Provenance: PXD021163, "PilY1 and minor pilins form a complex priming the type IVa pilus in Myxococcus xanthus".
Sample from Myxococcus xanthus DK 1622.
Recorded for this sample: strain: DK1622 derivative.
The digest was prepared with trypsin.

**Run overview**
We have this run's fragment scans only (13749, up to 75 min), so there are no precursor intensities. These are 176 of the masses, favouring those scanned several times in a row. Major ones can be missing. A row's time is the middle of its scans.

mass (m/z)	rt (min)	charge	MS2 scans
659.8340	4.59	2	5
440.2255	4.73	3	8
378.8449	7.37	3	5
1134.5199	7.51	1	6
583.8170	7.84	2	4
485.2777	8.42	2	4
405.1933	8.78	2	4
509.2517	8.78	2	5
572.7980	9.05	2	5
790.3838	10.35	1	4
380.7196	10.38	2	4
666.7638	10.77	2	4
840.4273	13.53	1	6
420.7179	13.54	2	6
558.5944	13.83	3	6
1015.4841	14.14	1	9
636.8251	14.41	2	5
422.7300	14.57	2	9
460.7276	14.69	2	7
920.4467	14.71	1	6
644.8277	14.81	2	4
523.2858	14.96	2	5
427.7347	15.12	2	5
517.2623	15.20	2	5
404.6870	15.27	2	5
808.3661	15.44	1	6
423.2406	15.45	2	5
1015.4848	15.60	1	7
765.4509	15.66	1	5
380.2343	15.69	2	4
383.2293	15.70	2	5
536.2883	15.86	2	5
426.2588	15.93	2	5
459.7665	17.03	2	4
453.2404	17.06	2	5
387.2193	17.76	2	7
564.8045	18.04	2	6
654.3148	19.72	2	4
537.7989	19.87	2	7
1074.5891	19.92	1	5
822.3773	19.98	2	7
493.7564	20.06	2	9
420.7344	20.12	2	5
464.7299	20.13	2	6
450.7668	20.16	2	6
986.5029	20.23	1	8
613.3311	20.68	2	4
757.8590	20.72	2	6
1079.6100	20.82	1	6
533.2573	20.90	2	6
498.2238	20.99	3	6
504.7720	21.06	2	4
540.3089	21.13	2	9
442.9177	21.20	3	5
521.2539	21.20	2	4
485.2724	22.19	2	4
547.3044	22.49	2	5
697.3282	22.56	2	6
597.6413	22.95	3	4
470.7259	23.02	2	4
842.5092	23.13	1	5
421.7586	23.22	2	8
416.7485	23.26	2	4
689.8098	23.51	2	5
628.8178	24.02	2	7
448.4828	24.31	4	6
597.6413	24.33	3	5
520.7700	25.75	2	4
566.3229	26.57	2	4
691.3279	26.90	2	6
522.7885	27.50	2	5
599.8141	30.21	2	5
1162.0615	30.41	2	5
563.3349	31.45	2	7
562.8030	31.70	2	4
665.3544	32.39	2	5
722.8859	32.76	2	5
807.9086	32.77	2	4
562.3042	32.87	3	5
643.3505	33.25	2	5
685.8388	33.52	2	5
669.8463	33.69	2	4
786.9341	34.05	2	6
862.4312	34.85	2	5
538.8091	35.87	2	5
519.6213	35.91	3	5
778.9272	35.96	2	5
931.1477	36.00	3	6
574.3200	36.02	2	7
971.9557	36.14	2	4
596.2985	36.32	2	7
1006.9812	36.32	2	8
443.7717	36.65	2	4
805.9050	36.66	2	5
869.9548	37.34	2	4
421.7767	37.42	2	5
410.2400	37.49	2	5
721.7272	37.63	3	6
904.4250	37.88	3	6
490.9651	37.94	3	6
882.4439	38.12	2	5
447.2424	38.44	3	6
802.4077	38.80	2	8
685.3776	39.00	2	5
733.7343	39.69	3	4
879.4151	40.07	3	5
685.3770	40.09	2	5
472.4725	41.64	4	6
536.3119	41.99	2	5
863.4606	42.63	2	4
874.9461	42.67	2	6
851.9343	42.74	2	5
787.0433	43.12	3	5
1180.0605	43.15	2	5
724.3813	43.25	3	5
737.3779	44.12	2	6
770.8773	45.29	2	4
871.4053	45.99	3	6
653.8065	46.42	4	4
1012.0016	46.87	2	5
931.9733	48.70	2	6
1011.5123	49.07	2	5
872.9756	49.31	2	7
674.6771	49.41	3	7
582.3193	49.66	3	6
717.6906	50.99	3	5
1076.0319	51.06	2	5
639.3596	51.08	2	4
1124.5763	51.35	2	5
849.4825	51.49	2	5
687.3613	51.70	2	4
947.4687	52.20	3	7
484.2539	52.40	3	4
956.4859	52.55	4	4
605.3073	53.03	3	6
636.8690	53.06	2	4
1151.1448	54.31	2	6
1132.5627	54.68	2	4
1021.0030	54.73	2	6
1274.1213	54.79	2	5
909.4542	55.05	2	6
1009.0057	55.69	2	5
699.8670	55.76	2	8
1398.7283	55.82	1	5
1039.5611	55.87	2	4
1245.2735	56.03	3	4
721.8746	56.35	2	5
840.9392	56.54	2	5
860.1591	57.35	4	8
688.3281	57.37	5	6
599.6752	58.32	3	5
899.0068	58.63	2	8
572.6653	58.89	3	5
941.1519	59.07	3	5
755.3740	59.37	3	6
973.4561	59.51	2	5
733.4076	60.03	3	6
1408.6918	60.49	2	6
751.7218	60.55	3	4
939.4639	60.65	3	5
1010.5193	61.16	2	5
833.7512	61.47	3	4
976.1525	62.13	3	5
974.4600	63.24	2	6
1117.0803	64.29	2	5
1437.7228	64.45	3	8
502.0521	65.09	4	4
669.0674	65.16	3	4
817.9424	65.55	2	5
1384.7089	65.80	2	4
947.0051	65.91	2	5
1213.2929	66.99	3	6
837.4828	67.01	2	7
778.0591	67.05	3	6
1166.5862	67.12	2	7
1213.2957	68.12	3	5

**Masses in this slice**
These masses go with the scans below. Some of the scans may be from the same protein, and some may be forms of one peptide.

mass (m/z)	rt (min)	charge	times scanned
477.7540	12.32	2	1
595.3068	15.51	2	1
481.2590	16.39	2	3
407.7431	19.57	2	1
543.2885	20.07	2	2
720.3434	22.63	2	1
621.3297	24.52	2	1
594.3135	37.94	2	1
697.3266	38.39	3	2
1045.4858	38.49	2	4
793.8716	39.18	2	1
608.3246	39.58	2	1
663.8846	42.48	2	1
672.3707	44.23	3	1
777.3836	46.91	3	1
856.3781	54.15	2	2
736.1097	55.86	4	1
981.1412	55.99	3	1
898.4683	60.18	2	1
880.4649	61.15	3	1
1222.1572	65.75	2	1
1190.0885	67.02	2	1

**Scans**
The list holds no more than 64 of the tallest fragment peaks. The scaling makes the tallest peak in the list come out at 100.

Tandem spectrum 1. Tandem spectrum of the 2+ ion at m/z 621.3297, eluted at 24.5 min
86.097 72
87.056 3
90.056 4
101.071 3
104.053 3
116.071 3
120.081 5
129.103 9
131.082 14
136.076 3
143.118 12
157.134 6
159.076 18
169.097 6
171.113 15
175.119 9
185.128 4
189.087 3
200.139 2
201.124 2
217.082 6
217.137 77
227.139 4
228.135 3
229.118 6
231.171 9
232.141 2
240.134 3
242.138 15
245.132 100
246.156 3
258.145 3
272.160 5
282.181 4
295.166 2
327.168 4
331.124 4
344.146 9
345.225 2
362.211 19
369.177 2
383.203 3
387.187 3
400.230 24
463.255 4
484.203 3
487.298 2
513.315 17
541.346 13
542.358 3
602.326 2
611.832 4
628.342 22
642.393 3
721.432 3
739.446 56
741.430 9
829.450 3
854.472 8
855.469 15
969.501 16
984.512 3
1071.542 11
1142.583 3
Best candidate: VASENLDLPAGR
Probability: 0.99
Runners-up: -
From: Efflux transporter, AcrB/AcrD/AcrF family, inner membrane component (MXAN_0667, Q1DEI8)
Marked peaks: 86.097 [imm L/I]; 87.056 [imm N]; 143.118 [a2]; 171.113 [b2]; 175.119 [y1]; 232.141 [y2]; 240.134 [b3-H2O]; 258.145 [b3]; 282.181 [internal LPA]; 331.124 [internal SEN]; 362.211 [y7-H2O++]; 369.177 [b4-H2O]; 383.203 [y4-NH3]; 387.187 [b4]; 400.230 [y4]; 484.203 [b5-NH3]; 513.315 [y5]; 628.342 [y6]; 741.430 [y7]; 855.469 [y8]; 984.512 [y9]; 1071.542 [y10]; 1142.583 [y11]

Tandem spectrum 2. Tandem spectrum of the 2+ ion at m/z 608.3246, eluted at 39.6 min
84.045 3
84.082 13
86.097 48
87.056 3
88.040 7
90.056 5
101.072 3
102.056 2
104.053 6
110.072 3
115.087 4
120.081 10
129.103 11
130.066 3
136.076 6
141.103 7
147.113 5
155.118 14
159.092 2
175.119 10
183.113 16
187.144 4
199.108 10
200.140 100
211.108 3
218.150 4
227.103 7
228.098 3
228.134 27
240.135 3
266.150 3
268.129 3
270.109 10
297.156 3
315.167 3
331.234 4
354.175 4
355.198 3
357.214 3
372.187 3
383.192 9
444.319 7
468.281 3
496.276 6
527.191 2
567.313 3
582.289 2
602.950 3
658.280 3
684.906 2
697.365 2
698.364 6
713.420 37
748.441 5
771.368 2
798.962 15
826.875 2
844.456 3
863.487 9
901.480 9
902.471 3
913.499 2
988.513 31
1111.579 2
Best candidate: NISGMPGDLLAK
Probability: 0.99
Runners-up: -
From: Uncharacterized protein (MXAN_1355, Q1DCL1)
Marked peaks: 84.082 [imm K-NH3]; 86.097 [imm L/I]; 87.056 [a1]; 88.040 [imm D]; 104.053 [imm M]; 129.103 [y1-H2O]; 147.113 [y1]; 200.140 [a2]; 211.108 [b2-NH3]; 218.150 [y2]; 228.134 [b2]; 270.109 [internal PGD]; 297.156 [b3-H2O]; 315.167 [b3]; 331.234 [y3]; 354.175 [b4-H2O]; 357.214 [y7++]; 372.187 [b4]; 383.192 [internal PGDL]; 444.319 [y4]; 496.276 [internal PGDLL]; 567.313 [internal PGDLLA]; 713.420 [y7]; 844.456 [y8]; 901.480 [y9]; 988.513 [y10]

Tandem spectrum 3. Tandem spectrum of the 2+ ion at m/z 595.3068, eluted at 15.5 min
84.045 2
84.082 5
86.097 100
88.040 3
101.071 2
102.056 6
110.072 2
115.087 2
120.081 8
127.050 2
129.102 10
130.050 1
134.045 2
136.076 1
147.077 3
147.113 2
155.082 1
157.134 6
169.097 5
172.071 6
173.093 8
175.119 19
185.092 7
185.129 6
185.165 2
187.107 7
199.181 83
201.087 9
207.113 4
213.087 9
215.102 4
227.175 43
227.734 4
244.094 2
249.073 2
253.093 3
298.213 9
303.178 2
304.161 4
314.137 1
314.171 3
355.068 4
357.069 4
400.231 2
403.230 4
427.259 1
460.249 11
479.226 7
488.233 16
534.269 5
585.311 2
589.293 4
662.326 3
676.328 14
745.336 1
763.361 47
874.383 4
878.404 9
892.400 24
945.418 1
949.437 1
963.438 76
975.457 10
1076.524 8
Best candidate: LLAESSEGVER
Probability: 0.99
Runners-up: -
From: Polyglutamate synthase CapA (MXAN_4905, Q1D2R1)
Marked peaks: 84.045 [imm E-H2O]; 86.097 [imm L/I]; 102.056 [imm E]; 157.134 [internal LA-CO]; 173.093 [internal AE-CO]; 175.119 [y1]; 185.129 [internal LA]; 199.181 [a2]; 201.087 [internal AE]; 227.175 [b2]; 298.213 [b3]; 304.161 [y2]; 314.171 [internal LAE]; 403.230 [y3]; 427.259 [b4]; 460.249 [y4]; 589.293 [y5]; 676.328 [y6]; 763.361 [y7]; 874.383 [y8-H2O]; 892.400 [y8]; 963.438 [y9]; 1076.524 [y10]
Likely co-fragmented peptide: VDPDTQMVER/2 at m/z 595.28, with 215.102 [b2]; 534.269 [y4]; 662.326 [y5]; 878.404 [y7]; 975.457 [y8]

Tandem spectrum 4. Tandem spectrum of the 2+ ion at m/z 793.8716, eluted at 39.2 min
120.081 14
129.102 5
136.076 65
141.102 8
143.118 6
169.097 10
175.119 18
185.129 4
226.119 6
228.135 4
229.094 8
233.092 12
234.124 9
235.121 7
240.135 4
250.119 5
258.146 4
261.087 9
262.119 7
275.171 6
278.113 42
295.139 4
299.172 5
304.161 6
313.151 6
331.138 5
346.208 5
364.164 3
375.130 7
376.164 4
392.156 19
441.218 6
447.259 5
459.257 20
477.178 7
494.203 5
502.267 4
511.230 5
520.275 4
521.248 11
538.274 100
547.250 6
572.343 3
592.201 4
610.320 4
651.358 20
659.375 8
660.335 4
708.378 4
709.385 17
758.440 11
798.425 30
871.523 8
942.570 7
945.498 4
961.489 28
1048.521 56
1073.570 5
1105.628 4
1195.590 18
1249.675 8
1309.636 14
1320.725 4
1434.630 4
Best candidate: YNNFSYFIPHER
Probability: 0.99
Runners-up: -
From: Pectinacetylesterase (MXAN_5485, Q1D145)
Marked peaks: 120.081 [imm F]; 136.076 [imm Y]; 175.119 [y1]; 229.094 [internal NN]; 234.124 [internal NF-CO]; 235.121 [internal PH]; 250.119 [a2]; 261.087 [b2-NH3]; 262.119 [internal NF]; 278.113 [b2]; 304.161 [y2]; 364.164 [a3]; 375.130 [b3-NH3]; 376.164 [internal NNF]; 392.156 [b3]; 441.218 [y3]; 521.248 [y4-NH3]; 538.274 [y4]; 651.358 [y5]; 798.425 [y6]; 961.489 [y7]; 1048.521 [y8]; 1195.590 [y9]; 1309.636 [y10]
Likely co-fragmented peptide: AVPAGSYAIVSLPSQK/2 at m/z 794.44, with 275.171 [y2]; 459.257 [y4]; 572.343 [y5]; 659.375 [y6]; 758.440 [y7]; 871.523 [y8]; 1105.628 [y10]; 1249.675 [y12]

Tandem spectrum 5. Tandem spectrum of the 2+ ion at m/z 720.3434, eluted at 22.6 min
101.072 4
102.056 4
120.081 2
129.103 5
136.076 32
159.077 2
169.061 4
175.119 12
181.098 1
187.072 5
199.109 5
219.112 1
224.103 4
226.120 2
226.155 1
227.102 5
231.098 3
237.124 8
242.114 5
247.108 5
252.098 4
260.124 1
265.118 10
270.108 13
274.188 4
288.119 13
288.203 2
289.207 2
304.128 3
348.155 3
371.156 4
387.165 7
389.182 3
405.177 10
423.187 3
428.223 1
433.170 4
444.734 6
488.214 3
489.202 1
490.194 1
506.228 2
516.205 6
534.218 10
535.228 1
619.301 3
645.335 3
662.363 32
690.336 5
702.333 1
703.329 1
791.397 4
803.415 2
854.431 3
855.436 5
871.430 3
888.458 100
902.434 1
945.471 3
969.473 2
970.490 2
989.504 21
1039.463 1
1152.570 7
Best candidate: EGTYTPEPYQVR
Probability: 0.99
Runners-up: -
From: Polyglutamate synthase CapA (MXAN_4905, Q1D2R1)
Marked peaks: 101.072 [imm Q]; 102.056 [a1]; 136.076 [imm Y]; 159.077 [a2]; 169.061 [b2-H2O]; 175.119 [y1]; 181.098 [internal TP-H2O]; 187.072 [b2]; 199.109 [internal TP]; 227.102 [internal PE]; 237.124 [internal TY-CO]; 247.108 [internal TY-H2O]; 260.124 [a3]; 265.118 [internal TY]; 270.108 [b3-H2O]; 274.188 [y2]; 288.119 [b3]; 389.182 [internal PYQ]; 423.187 [internal GTYT]; 433.170 [b4-H2O]; 444.734 [y7++]; 534.218 [b5-H2O]; 645.335 [y5-NH3]; 662.363 [y5]; 871.430 [y7-NH3]; 888.458 [y7]; 989.504 [y8]; 1152.570 [y9]

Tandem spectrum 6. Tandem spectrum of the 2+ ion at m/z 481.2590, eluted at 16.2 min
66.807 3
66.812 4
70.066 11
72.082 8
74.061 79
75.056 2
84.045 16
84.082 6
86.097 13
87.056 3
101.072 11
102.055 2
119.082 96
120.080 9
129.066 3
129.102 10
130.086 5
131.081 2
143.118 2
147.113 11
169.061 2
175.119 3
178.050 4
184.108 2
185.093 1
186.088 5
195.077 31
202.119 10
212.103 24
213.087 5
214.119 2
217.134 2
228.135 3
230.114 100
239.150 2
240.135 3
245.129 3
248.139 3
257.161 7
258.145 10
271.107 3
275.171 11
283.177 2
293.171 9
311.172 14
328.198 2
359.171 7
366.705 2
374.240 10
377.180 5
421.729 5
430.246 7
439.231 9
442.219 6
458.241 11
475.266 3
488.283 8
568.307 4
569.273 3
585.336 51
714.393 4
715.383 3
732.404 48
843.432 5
Best candidate: TQFPNVQK
Probability: 0.99
Runners-up: -
From: Pectinacetylesterase (MXAN_5485, Q1D145)
Marked peaks: 70.066 [imm P]; 72.082 [imm V]; 74.061 [a1]; 84.045 [imm Q-NH3]; 84.082 [imm K-NH3]; 87.056 [imm N]; 101.072 [imm Q]; 120.080 [imm F]; 129.102 [y1-H2O]; 130.086 [y1-NH3]; 147.113 [y1]; 202.119 [a2]; 212.103 [b2-H2O]; 213.087 [b2-NH3]; 214.119 [internal NV]; 217.134 [internal FP-CO]; 228.135 [internal VQ]; 230.114 [b2]; 245.129 [internal FP]; 257.161 [y2-H2O]; 258.145 [y2-NH3]; 275.171 [y2]; 293.171 [y5++]; 311.172 [internal PNV]; 359.171 [b3-H2O]; 366.705 [y6++]; 374.240 [y3]; 377.180 [b3]; 439.231 [internal PNVQ]; 458.241 [internal FPNV]; 488.283 [y4]; 568.307 [y5-NH3]; 585.336 [y5]; 715.383 [y6-NH3]; 732.404 [y6]; 843.432 [y7-NH3]

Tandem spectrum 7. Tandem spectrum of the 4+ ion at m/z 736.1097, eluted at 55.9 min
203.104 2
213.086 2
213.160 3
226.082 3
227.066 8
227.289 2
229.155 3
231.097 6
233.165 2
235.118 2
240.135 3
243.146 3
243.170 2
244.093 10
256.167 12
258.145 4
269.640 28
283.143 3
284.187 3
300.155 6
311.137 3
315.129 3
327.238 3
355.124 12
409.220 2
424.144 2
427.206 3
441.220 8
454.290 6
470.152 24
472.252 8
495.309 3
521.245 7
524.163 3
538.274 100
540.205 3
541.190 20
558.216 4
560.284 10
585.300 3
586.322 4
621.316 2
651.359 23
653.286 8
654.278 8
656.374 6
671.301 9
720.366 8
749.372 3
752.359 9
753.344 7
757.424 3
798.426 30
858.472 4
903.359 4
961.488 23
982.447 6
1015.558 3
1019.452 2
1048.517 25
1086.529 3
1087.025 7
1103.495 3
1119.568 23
Against scan 4, this peptide measures about 1354.68 Da heavier. The peaks in common include scan 4's y3, y4, y5, y6, y7 and y8.
Best candidate: QDQDALVTELNKYNNFSYFIPHER
Probability: 0.90
Runners-up: -
From: Pectinacetylesterase (MXAN_5485, Q1D145)
Marked peaks: 203.104 [internal TE-CO]; 213.086 [internal TE-H2O]; 213.160 [internal LV]; 226.082 [b2-H2O]; 227.066 [b2-NH3]; 231.097 [internal TE]; 235.118 [internal PH]; 243.146 [internal NK]; 244.093 [b2]; 269.640 [y4++]; 283.143 [internal YF-CO]; 300.155 [internal DAL]; 311.137 [internal YF]; 315.129 [internal QDA]; 355.124 [b3-NH3]; 441.220 [y3]; 470.152 [b4-NH3]; 521.245 [y4-NH3]; 538.274 [y4]; 540.205 [b5-H2O]; 541.190 [b5-NH3]; 558.216 [b5]; 651.359 [y5]; 653.286 [b6-H2O]; 654.278 [b6-NH3]; 671.301 [b6]; 752.359 [b7-H2O]; 753.344 [b7-NH3]; 798.426 [y6]; 961.488 [y7]; 982.447 [b9-H2O]; 1048.517 [y8]; 1086.529 [y17++]; 1087.025 [y17++ isotope]

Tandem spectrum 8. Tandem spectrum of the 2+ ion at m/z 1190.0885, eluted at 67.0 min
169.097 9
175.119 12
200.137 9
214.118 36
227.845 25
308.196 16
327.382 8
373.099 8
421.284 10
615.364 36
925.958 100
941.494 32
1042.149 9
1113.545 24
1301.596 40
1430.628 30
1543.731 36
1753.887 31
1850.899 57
Best candidate: VNLSDPPILEGMGDYYPIMVR
Probability: 0.99
Runners-up: -
From: Efflux transporter, AcrB/AcrD/AcrF family, inner membrane component (MXAN_0667, Q1DEI8)
Marked peaks: 175.119 [y1]; 214.118 [b2]; 308.196 [internal PPI]; 615.364 [y5]; 925.958 [y16++]; 941.494 [y7]; 1113.545 [y9]; 1301.596 [y11]; 1430.628 [y12]; 1543.731 [y13]; 1753.887 [y15]; 1850.899 [y16]

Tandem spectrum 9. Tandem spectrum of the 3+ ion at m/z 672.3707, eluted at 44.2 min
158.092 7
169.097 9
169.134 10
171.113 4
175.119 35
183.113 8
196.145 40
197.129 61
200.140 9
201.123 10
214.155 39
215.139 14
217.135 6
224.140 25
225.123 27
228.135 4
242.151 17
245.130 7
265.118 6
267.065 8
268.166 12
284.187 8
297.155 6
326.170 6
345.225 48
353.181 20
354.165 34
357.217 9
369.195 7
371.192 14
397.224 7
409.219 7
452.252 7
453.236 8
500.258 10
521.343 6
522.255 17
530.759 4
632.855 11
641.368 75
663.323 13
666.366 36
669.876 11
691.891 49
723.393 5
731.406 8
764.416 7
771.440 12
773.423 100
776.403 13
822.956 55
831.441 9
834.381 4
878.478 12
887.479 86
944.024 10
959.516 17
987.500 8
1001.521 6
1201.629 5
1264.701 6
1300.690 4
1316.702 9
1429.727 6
Best candidate: QLEVYTPSGLRPLTDVAR
Probability: 0.99
Runners-up: -
From: Efflux transporter, AcrB/AcrD/AcrF family, inner membrane component (MXAN_0667, Q1DEI8)
Marked peaks: 158.092 [y1-NH3]; 171.113 [internal GL]; 175.119 [y1]; 197.129 [internal LT-H2O]; 214.155 [a2]; 215.139 [internal LT]; 224.140 [b2-H2O]; 225.123 [b2-NH3]; 242.151 [b2]; 265.118 [internal YT]; 345.225 [y3]; 353.181 [b3-H2O]; 354.165 [b3-NH3]; 371.192 [b3]; 452.252 [b4-H2O]; 453.236 [b4-NH3]; 632.855 [y12-NH3++]; 641.368 [y12++]; 666.366 [precursor-H2O+++]; 691.891 [y13++]; 764.416 [y14-H2O++]; 771.440 [y7]; 773.423 [y14++]; 822.956 [y15++]; 878.478 [y16-H2O++]; 887.479 [y16++]; 944.024 [y17++]; 1264.701 [y12-NH3]

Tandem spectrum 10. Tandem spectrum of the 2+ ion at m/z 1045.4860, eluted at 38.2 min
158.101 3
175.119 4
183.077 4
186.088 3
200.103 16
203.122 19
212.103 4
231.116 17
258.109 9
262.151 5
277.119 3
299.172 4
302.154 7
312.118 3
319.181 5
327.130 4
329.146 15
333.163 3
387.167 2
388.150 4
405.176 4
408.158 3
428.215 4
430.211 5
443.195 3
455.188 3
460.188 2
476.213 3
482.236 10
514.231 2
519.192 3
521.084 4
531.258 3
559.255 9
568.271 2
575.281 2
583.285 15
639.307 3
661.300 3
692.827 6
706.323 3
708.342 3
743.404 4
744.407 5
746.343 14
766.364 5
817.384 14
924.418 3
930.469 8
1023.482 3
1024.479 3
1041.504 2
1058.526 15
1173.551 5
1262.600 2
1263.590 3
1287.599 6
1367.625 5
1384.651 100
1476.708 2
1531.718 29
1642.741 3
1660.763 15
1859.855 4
Best candidate: MVAQEFPNDQLAYTGYSR
Probability: 0.99
Runners-up: -
From: Pectinacetylesterase (MXAN_5485, Q1D145)
Marked peaks: 175.119 [y1]; 200.103 [internal AQ]; 203.122 [a2]; 212.103 [internal PN]; 231.116 [b2]; 258.109 [internal QE]; 262.151 [y2]; 277.119 [internal EF]; 299.172 [internal VAQ]; 302.154 [b3]; 327.130 [internal PND]; 329.146 [internal AQE]; 387.167 [internal QEF-H2O]; 405.176 [internal QEF]; 428.215 [internal VAQE]; 430.211 [b4]; 455.188 [internal PNDQ]; 476.213 [internal AQEF]; 482.236 [y4]; 531.258 [a5]; 559.255 [b5]; 568.271 [internal PNDQL]; 583.285 [y5]; 639.307 [internal PNDQLA]; 692.827 [y12++]; 706.323 [b6]; 746.343 [y6]; 766.364 [y13++]; 817.384 [y7]; 930.469 [y8]; 1041.504 [y9-NH3]; 1058.526 [y9]; 1173.551 [y10]; 1287.599 [y11]; 1367.625 [y12-NH3]; 1384.651 [y12]; 1531.718 [y13]; 1642.741 [y14-H2O]; 1660.763 [y14]; 1859.855 [y16]

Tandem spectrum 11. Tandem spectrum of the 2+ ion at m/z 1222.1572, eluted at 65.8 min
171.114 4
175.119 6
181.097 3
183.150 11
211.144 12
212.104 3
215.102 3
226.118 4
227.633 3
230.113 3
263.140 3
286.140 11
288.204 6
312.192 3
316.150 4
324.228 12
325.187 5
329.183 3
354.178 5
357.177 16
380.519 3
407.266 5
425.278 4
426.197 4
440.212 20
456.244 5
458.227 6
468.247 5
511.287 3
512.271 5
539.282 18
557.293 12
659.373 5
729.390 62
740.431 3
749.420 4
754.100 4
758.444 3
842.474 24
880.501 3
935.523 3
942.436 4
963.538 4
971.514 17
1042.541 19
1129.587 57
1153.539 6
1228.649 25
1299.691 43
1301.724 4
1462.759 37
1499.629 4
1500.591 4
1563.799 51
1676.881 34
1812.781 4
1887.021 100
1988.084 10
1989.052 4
Best candidate: VDLGATPILTYAVSAELPSQELR
Probability: 0.99
Runners-up: -
From: Efflux transporter, AcrB/AcrD/AcrF family, inner membrane component (MXAN_0667, Q1DEI8)
Marked peaks: 171.114 [internal LG]; 175.119 [y1]; 183.150 [internal PI-CO]; 211.144 [internal PI]; 212.104 [internal GAT-H2O]; 215.102 [b2]; 230.113 [internal GAT]; 286.140 [internal DLG]; 288.204 [y2]; 312.192 [internal TPI]; 324.228 [internal PIL]; 329.183 [internal AVSA]; 357.177 [internal DLGA]; 425.278 [internal TPIL]; 456.244 [b5]; 458.227 [internal SQEL]; 539.282 [b6-H2O]; 557.293 [b6]; 659.373 [internal PILTYA]; 729.390 [y6]; 749.420 [b8-H2O]; 842.474 [y7]; 880.501 [b9]; 963.538 [b10-H2O]; 971.514 [y8]; 1042.541 [y9]; 1129.587 [y10]; 1228.649 [y11]; 1299.691 [y12]; 1462.759 [y13]; 1563.799 [y14]; 1676.881 [y15]; 1887.021 [y17]; 1988.084 [y18]

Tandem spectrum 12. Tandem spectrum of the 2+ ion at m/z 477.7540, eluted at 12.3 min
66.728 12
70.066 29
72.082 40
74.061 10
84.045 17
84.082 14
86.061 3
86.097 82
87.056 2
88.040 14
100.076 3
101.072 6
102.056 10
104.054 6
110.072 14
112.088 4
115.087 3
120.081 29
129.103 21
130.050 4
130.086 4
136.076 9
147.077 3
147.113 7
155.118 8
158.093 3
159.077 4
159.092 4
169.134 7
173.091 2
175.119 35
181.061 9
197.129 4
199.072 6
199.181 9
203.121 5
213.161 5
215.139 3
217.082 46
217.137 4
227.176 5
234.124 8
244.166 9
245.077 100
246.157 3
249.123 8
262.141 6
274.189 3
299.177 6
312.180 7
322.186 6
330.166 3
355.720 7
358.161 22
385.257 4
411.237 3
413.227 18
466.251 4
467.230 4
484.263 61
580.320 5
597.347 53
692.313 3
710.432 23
Best candidate: DELLATHR
Probability: 0.99
Runners-up: -
From: histidine kinase (MXAN_3812, Q1D5S9)
Marked peaks: 74.061 [imm T]; 84.045 [imm E-H2O]; 86.097 [imm L/I]; 88.040 [a1]; 102.056 [imm E]; 110.072 [imm H]; 112.088 [imm R-NH3]; 158.093 [y1-NH3]; 173.091 [internal AT]; 175.119 [y1]; 199.181 [internal LL-CO]; 217.082 [a2]; 227.176 [internal LL]; 234.124 [y4-NH3++]; 245.077 [b2]; 299.177 [y5++]; 312.180 [y2]; 330.166 [a3]; 355.720 [y6++]; 358.161 [b3]; 411.237 [y7-H2O++]; 413.227 [y3]; 466.251 [y4-H2O]; 484.263 [y4]; 580.320 [y5-NH3]; 597.347 [y5]; 710.432 [y6]

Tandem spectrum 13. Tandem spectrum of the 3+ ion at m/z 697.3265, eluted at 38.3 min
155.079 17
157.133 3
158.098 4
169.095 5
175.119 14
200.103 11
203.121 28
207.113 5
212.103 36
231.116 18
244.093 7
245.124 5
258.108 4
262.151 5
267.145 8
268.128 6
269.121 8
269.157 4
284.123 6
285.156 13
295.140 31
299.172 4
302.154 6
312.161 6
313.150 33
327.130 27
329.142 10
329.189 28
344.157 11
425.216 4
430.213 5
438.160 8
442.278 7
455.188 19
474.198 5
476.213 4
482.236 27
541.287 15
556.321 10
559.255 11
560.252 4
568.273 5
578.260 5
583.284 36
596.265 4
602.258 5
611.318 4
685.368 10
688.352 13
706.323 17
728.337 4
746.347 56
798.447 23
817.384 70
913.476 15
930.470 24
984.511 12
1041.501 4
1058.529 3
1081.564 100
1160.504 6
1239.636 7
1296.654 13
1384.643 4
Same neutral mass as scan 10, in a different charge state and at about the same time. Recurring here: scan 10's y2, y4, y5, y6, y7, y8, y9 and y12.
Best candidate: MVAQEFPNDQLAYTGYSR
Probability: 0.99
Runners-up: -
From: Pectinacetylesterase (MXAN_5485, Q1D145)
Marked peaks: 175.119 [y1]; 203.121 [a2]; 231.116 [b2]; 245.124 [y2-NH3]; 262.151 [y2]; 299.172 [internal VAQ]; 302.154 [b3]; 327.130 [internal PND]; 425.216 [y3]; 430.213 [b4]; 455.188 [internal PNDQ]; 474.198 [internal FPND]; 476.213 [internal AQEF]; 482.236 [y4]; 559.255 [b5]; 568.273 [internal PNDQL]; 583.284 [y5]; 706.323 [b6]; 728.337 [y6-H2O]; 746.347 [y6]; 817.384 [y7]; 930.470 [y8]; 1041.501 [y9-NH3]; 1058.529 [y9]; 1160.504 [b10]; 1384.643 [y12]

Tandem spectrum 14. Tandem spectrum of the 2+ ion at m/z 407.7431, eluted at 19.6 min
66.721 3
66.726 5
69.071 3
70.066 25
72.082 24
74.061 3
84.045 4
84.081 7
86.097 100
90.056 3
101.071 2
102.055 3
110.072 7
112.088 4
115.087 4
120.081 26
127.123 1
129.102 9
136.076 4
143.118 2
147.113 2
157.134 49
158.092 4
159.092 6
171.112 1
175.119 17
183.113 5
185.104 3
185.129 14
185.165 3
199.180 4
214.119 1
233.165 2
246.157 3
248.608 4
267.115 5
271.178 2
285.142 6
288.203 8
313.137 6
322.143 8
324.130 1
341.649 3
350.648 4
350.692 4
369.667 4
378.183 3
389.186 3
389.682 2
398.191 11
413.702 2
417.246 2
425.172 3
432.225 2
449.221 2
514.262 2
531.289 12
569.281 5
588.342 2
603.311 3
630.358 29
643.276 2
Best candidate: AIVNELR
Probability: 0.90
Runners-up: ALVNELR (prob. 0.10)
I/L variants: identical fragment masses.
From: Uncharacterized protein (MXAN_1355, Q1DCL1)
Marked peaks (best match): 72.082 [imm V]; 84.045 [imm E-H2O]; 86.097 [imm L/I]; 102.055 [imm E]; 112.088 [imm R-NH3]; 157.134 [a2]; 158.092 [y1-NH3]; 175.119 [y1]; 185.129 [b2]; 214.119 [internal VN]; 271.178 [y2-NH3]; 288.203 [y2]; 417.246 [y3]; 514.262 [y4-NH3]; 531.289 [y4]; 630.358 [y5]

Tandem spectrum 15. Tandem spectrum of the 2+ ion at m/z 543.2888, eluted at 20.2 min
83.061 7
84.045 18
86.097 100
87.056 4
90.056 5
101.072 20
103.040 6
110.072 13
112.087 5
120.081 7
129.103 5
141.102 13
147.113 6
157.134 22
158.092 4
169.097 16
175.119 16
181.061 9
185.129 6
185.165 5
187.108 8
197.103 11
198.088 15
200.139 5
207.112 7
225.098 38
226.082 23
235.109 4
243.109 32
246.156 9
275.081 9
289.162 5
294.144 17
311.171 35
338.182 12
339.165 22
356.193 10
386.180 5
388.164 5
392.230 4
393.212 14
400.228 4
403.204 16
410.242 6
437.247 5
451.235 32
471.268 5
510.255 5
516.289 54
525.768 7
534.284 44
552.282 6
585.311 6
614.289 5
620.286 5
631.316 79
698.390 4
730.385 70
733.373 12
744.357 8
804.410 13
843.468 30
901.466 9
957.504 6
Best candidate: QNIVDLNNR
Probability: 0.99
Runners-up: -
From: DUF883 domain-containing protein (MXAN_2718, Q1D8T8)
Marked peaks: 84.045 [imm Q-NH3]; 86.097 [imm L/I]; 87.056 [imm N]; 101.072 [a1]; 112.087 [imm R-NH3]; 158.092 [y1-NH3]; 175.119 [y1]; 225.098 [b2-H2O]; 226.082 [b2-NH3]; 243.109 [b2]; 289.162 [y2]; 338.182 [b3-H2O]; 339.165 [b3-NH3]; 356.193 [b3]; 386.180 [y3-NH3]; 403.204 [y3]; 437.247 [b4-H2O]; 516.289 [y4]; 534.284 [precursor-H2O++]; 552.282 [b5-H2O]; 614.289 [y5-NH3]; 631.316 [y5]; 730.385 [y6]; 843.468 [y7]; 957.504 [y8]
Likely co-fragmented peptide: AIPALEQSEK/2 at m/z 543.30, with 147.113 [y1]; 185.129 [b2]; 620.286 [y5]; 733.373 [y6]; 804.410 [y7]; 901.466 [y8]

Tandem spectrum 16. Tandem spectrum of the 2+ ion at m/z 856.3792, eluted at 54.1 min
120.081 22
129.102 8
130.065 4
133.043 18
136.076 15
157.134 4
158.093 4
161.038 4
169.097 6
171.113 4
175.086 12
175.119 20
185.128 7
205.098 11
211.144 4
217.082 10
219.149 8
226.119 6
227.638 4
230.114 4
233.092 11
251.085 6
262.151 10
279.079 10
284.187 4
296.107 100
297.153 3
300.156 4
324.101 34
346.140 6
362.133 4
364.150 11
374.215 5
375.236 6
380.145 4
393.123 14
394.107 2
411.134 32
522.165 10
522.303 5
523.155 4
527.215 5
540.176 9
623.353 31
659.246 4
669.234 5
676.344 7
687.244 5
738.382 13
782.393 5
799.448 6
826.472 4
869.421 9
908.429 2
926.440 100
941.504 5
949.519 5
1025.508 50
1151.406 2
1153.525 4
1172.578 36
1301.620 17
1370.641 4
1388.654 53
Best candidate: C[+57.0215]YSEFVGMDTFLSR
Probability: 0.99
Runners-up: -
From: Pectinacetylesterase (MXAN_5485, Q1D145)
Marked peaks: 120.081 [imm F]; 133.043 [a1]; 136.076 [imm Y]; 158.093 [y1-NH3]; 175.119 [y1]; 217.082 [internal SE]; 262.151 [y2]; 296.107 [a2]; 324.101 [b2]; 346.140 [internal SEF-H2O]; 362.133 [internal YSE-H2O]; 364.150 [internal SEF]; 375.236 [y3]; 380.145 [internal YSE]; 393.123 [b3-H2O]; 411.134 [b3]; 522.165 [b4-H2O]; 522.303 [y4]; 527.215 [internal YSEF]; 540.176 [b4]; 623.353 [y5]; 659.246 [a5]; 669.234 [b5-H2O]; 687.244 [b5]; 738.382 [y6]; 869.421 [y7]; 908.429 [y8-H2O]; 926.440 [y8]; 1025.508 [y9]; 1172.578 [y10]; 1301.620 [y11]; 1370.641 [y12-H2O]; 1388.654 [y12]

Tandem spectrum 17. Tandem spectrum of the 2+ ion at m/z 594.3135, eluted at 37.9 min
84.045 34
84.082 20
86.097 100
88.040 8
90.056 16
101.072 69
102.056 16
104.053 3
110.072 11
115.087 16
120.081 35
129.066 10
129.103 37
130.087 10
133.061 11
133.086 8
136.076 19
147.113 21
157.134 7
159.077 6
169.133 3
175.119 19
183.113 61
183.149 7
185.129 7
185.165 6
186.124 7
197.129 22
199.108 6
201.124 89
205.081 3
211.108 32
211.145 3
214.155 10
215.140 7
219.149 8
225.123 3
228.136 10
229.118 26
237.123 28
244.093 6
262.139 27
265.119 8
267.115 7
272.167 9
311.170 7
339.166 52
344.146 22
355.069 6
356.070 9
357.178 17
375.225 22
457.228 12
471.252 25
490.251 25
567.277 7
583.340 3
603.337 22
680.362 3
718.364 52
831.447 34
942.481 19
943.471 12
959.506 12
Best candidate: EVQIDIDLDK
Probability: 0.99
Runners-up: -
From: Efflux transporter, AcrB/AcrD/AcrF family, inner membrane component (MXAN_0667, Q1DEI8)
Marked peaks: 84.045 [imm E-H2O]; 84.082 [imm K-NH3]; 86.097 [imm L/I]; 88.040 [imm D]; 101.072 [imm Q]; 102.056 [a1]; 129.103 [y1-H2O]; 130.087 [y1-NH3]; 147.113 [y1]; 201.124 [a2]; 211.108 [b2-H2O]; 228.136 [internal VQ]; 229.118 [b2]; 262.139 [y2]; 339.166 [b3-H2O]; 344.146 [internal DID]; 357.178 [b3]; 375.225 [y3]; 457.228 [internal IDID]; 471.252 [y8-H2O++]; 490.251 [y4]; 567.277 [b5-H2O]; 603.337 [y5]; 680.362 [b6-H2O]; 718.364 [y6]; 831.447 [y7]; 942.481 [y8-NH3]; 959.506 [y8]

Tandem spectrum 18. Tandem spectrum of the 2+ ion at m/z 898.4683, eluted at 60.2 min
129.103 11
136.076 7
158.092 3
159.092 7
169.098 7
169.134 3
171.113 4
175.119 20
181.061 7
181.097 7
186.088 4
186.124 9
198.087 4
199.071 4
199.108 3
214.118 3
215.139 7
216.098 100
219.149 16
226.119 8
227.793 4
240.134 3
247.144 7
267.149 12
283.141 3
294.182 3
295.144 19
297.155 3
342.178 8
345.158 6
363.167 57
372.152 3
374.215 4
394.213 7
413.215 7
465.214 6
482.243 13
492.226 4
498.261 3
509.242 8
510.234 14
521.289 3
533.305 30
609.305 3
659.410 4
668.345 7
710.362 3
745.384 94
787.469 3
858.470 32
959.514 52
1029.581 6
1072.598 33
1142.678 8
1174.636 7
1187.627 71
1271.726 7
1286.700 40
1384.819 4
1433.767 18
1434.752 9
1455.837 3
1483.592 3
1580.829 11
Best candidate: SQFFVDLTLPDSASIR
Probability: 0.99
Runners-up: -
From: Efflux transporter, AcrB/AcrD/AcrF family, inner membrane component (MXAN_0667, Q1DEI8)
Marked peaks: 158.092 [y1-NH3]; 175.119 [y1]; 198.087 [b2-H2O]; 199.071 [b2-NH3]; 215.139 [internal LT]; 216.098 [b2]; 219.149 [internal FV-CO]; 247.144 [internal FV]; 267.149 [internal FF-CO]; 295.144 [internal FF]; 345.158 [b3-H2O]; 363.167 [b3]; 394.213 [internal FFV]; 482.243 [a4]; 492.226 [b4-H2O]; 509.242 [internal FFVD]; 510.234 [b4]; 533.305 [y5]; 609.305 [b5]; 745.384 [y7]; 858.470 [y8]; 959.514 [y9]; 1072.598 [y10]; 1187.627 [y11]; 1286.700 [y12]; 1433.767 [y13]; 1580.829 [y14]
Likely co-fragmented peptide: NVQALEIELQSQLALK/2 at m/z 899.01, with 214.118 [b2]; 342.178 [b3]; 413.215 [b4]; 659.410 [y6]; 787.469 [y7]; 1142.678 [y10]; 1271.726 [y11]; 1455.837 [y13]

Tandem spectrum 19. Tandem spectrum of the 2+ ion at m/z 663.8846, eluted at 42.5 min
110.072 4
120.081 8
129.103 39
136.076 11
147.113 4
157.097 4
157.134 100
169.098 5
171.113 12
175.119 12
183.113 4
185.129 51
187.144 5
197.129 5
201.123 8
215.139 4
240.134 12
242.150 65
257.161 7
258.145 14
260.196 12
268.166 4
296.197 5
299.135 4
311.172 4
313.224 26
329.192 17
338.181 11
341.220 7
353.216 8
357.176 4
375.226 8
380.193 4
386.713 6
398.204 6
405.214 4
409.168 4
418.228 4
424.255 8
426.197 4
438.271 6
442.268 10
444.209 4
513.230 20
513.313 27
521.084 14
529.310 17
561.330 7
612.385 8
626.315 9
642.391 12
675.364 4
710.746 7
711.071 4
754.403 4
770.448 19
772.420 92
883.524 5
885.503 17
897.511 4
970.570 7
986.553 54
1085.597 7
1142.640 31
Best candidate: AIGVTLPNSVDLK
Probability: 0.99
Runners-up: -
From: Elongation factor P (efp, Q1D0B7)
Marked peaks: 129.103 [y1-H2O]; 147.113 [y1]; 157.097 [internal GV]; 157.134 [a2]; 183.113 [internal VT-H2O]; 185.129 [b2]; 187.144 [internal TL-CO]; 197.129 [internal TL-H2O]; 201.123 [internal VT]; 215.139 [internal TL]; 240.134 [internal GVT-H2O]; 242.150 [b3]; 258.145 [internal GVT]; 260.196 [y2]; 299.135 [internal PNS]; 313.224 [a4]; 338.181 [y6++]; 341.220 [b4]; 375.226 [y3]; 386.713 [y7++]; 398.204 [internal PNSV]; 424.255 [b5-H2O]; 442.268 [b5]; 513.230 [internal PNSVD]; 561.330 [y5]; 626.315 [internal PNSVDL]; 675.364 [y6]; 754.403 [y7-H2O]; 772.420 [y7]; 885.503 [y8]; 986.553 [y9]; 1142.640 [y11]
Likely co-fragmented peptide: LGADSIQISLPGR/2 at m/z 663.88, with 171.113 [b2]; 175.119 [y1]; 329.192 [y3]; 357.176 [b4]; 444.209 [b5]; 529.310 [y5]; 642.391 [y6]; 770.448 [y7]; 970.570 [y9]; 1085.597 [y10]

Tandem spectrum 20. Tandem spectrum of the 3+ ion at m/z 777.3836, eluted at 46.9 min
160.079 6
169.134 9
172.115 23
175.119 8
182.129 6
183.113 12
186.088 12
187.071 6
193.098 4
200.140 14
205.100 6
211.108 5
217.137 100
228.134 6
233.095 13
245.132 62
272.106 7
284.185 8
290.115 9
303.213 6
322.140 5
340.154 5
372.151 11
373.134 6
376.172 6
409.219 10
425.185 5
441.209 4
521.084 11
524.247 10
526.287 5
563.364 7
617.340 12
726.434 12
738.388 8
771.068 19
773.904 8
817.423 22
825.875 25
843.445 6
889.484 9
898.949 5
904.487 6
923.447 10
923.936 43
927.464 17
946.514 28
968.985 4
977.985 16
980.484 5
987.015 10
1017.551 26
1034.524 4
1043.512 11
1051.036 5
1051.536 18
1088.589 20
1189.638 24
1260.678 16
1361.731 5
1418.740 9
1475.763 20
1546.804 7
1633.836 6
Best candidate: MLMTGYSAGGTATAAGYYFLRK
Probability: 0.99
Runners-up: -
From: Pectinacetylesterase (MXAN_5485, Q1D145)
Marked peaks: 186.088 [internal AGG]; 200.140 [y3-NH3++]; 205.100 [internal MT-CO]; 217.137 [a2]; 233.095 [internal MT]; 245.132 [b2]; 272.106 [internal MTG-H2O]; 290.115 [internal MTG]; 303.213 [y2]; 322.140 [internal TGY]; 376.172 [b3]; 563.364 [y4]; 726.434 [y5]; 738.388 [y14++]; 773.904 [y15++]; 817.423 [y16++]; 889.484 [y6]; 898.949 [y17++]; 927.464 [y18++]; 946.514 [y7]; 968.985 [y19-H2O++]; 977.985 [y19++]; 1017.551 [y8]; 1043.512 [y20++]; 1088.589 [y9]; 1189.638 [y10]; 1260.678 [y11]; 1361.731 [y12]; 1418.740 [y13]; 1475.763 [y14]; 1546.804 [y15]; 1633.836 [y16]

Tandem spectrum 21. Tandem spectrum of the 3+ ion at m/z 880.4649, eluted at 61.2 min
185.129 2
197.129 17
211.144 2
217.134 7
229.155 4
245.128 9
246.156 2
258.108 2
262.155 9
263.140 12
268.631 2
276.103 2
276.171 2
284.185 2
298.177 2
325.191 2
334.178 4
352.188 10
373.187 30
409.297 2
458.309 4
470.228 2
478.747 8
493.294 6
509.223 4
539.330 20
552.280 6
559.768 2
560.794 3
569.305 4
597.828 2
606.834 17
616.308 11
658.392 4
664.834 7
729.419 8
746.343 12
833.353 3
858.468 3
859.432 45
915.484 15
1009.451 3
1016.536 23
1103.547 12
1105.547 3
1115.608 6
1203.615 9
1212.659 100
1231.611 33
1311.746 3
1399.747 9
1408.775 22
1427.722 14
Best candidate: TDRFPELPFQPVPVTGEAAEAVLR
Probability: 0.99
Runners-up: -
From: Polyglutamate synthase CapA (MXAN_4905, Q1D2R1)
Marked peaks: 197.129 [internal PV]; 211.144 [internal LP]; 217.134 [internal FP-CO]; 245.128 [internal FP]; 258.108 [internal GEA]; 298.177 [internal PVT]; 373.187 [b3]; 458.309 [y4]; 470.228 [b8-NH3++]; 478.747 [b8++]; 552.280 [b9++]; 569.305 [internal PFQPV]; 597.828 [y12-H2O++]; 606.834 [y12++]; 616.308 [b10++]; 658.392 [y6]; 664.834 [b11++]; 729.419 [y7]; 746.343 [b6]; 858.468 [y8]; 859.432 [b7]; 915.484 [y9]; 1016.536 [y10]; 1103.547 [b9]; 1115.608 [y11]; 1203.615 [a10]; 1212.659 [y12]; 1231.611 [b10]; 1408.775 [y14]; 1427.722 [b12]

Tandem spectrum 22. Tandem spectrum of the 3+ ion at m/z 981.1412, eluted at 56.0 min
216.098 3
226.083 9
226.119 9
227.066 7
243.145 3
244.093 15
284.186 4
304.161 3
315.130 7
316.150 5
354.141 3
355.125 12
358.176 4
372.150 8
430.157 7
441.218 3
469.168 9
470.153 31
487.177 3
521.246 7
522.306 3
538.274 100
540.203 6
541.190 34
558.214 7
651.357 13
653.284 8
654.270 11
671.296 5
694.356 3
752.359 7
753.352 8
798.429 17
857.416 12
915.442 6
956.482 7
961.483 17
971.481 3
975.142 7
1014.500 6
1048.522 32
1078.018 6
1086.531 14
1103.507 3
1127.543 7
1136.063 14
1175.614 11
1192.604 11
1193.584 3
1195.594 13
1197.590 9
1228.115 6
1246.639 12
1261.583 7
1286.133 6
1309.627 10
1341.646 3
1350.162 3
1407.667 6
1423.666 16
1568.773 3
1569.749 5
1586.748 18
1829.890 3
The same neutral mass as scan 7, in a different charge state and at about the same time. Recurring here: that scan's b6, y3, y4, y5, y6, y7, y8 and y17++.
Best candidate: QDQDALVTELNKYNNFSYFIPHER
Probability: 0.99
Runners-up: -
From: Pectinacetylesterase (MXAN_5485, Q1D145)
Marked peaks: 216.098 [a2]; 226.083 [b2-H2O]; 227.066 [b2-NH3]; 243.145 [internal NK]; 244.093 [b2]; 304.161 [y2]; 315.130 [internal QDA]; 354.141 [b3-H2O]; 355.125 [b3-NH3]; 372.150 [b3]; 430.157 [internal DQDA]; 441.218 [y3]; 469.168 [b4-H2O]; 470.153 [b4-NH3]; 487.177 [b4]; 521.246 [y4-NH3]; 538.274 [y4]; 540.203 [b5-H2O]; 541.190 [b5-NH3]; 558.214 [b5]; 651.357 [y5]; 653.284 [b6-H2O]; 654.270 [b6-NH3]; 671.296 [b6]; 752.359 [b7-H2O]; 753.352 [b7-NH3]; 798.429 [y6]; 961.483 [y7]; 971.481 [y15++]; 975.142 [precursor-H2O+++]; 1048.522 [y8]; 1078.018 [y17-NH3++]; 1086.531 [y17++]; 1127.543 [y18-NH3++]; 1136.063 [y18++]; 1192.604 [y19++]; 1193.584 [b20-H2O++]; 1195.594 [y9]; 1228.115 [y20++]; 1309.627 [y10]; 1423.666 [y11]; 1586.748 [y12]

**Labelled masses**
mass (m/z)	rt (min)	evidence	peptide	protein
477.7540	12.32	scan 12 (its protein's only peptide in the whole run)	DELLATHR	histidine kinase (Q1D5S9) (rests on one peptide)
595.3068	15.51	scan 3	LLAESSEGVER	Polyglutamate synthase CapA (Q1D2R1)
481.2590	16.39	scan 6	TQFPNVQK	Pectinacetylesterase (Q1D145)
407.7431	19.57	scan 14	AIVNELR	Uncharacterized protein (Q1DCL1)
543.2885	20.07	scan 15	QNIVDLNNR	DUF883 domain-containing protein (Q1D8T8)
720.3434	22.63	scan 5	EGTYTPEPYQVR	Polyglutamate synthase CapA (Q1D2R1)
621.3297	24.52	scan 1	VASENLDLPAGR	Efflux transporter, AcrB/AcrD/AcrF family, inner membrane component (Q1DEI8)
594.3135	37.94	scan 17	EVQIDIDLDK	Efflux transporter, AcrB/AcrD/AcrF family, inner membrane component (Q1DEI8)
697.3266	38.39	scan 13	MVAQEFPNDQLAYTGYSR	Pectinacetylesterase (Q1D145)
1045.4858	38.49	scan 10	MVAQEFPNDQLAYTGYSR	Pectinacetylesterase (Q1D145)
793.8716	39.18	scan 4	YNNFSYFIPHER	Pectinacetylesterase (Q1D145)
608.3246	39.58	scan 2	NISGMPGDLLAK	Uncharacterized protein (Q1DCL1)
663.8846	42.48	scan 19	AIGVTLPNSVDLK	efp
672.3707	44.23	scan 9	QLEVYTPSGLRPLTDVAR	Efflux transporter, AcrB/AcrD/AcrF family, inner membrane component (Q1DEI8)
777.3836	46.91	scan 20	MLMTGYSAGGTATAAGYYFLRK	Pectinacetylesterase (Q1D145)
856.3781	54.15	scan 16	C[+57.0215]YSEFVGMDTFLSR	Pectinacetylesterase (Q1D145)
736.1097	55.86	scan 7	QDQDALVTELNKYNNFSYFIPHER	Pectinacetylesterase (Q1D145)
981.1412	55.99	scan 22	QDQDALVTELNKYNNFSYFIPHER	Pectinacetylesterase (Q1D145)
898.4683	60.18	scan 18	SQFFVDLTLPDSASIR	Efflux transporter, AcrB/AcrD/AcrF family, inner membrane component (Q1DEI8)
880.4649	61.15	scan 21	TDRFPELPFQPVPVTGEAAEAVLR	Polyglutamate synthase CapA (Q1D2R1)
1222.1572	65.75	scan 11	VDLGATPILTYAVSAELPSQELR	Efflux transporter, AcrB/AcrD/AcrF family, inner membrane component (Q1DEI8)
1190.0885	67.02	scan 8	VNLSDPPILEGMGDYYPIMVR	Efflux transporter, AcrB/AcrD/AcrF family, inner membrane component (Q1DEI8)

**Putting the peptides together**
- Scans 1, 8, 9, 11, 17 and 18: 6 peptides of Efflux transporter, AcrB/AcrD/AcrF family, inner membrane component (MXAN_0667, Q1DEI8). These scans cover residues 131-153, 182-191, 206-217, 561-576, 647-667 and 768-785 of its 1038 residues.
- Scans 2 and 14: 2 peptides of Uncharacterized protein (MXAN_1355, Q1DCL1). These scans cover residues 74-80 and 82-93 of its 141 residues.
- Scans 3, 5 and 21: 3 peptides of Polyglutamate synthase CapA (MXAN_4905, Q1D2R1). These scans cover residues 264-275 and 350-384 of its 405 residues.
- Scans 4, 6, 7, 10, 13, 16, 20 and 22: 6 peptides of Pectinacetylesterase (MXAN_5485, Q1D145). These scans cover residues 187-216, 277-294, 321-344 and 386-399 of its 436 residues.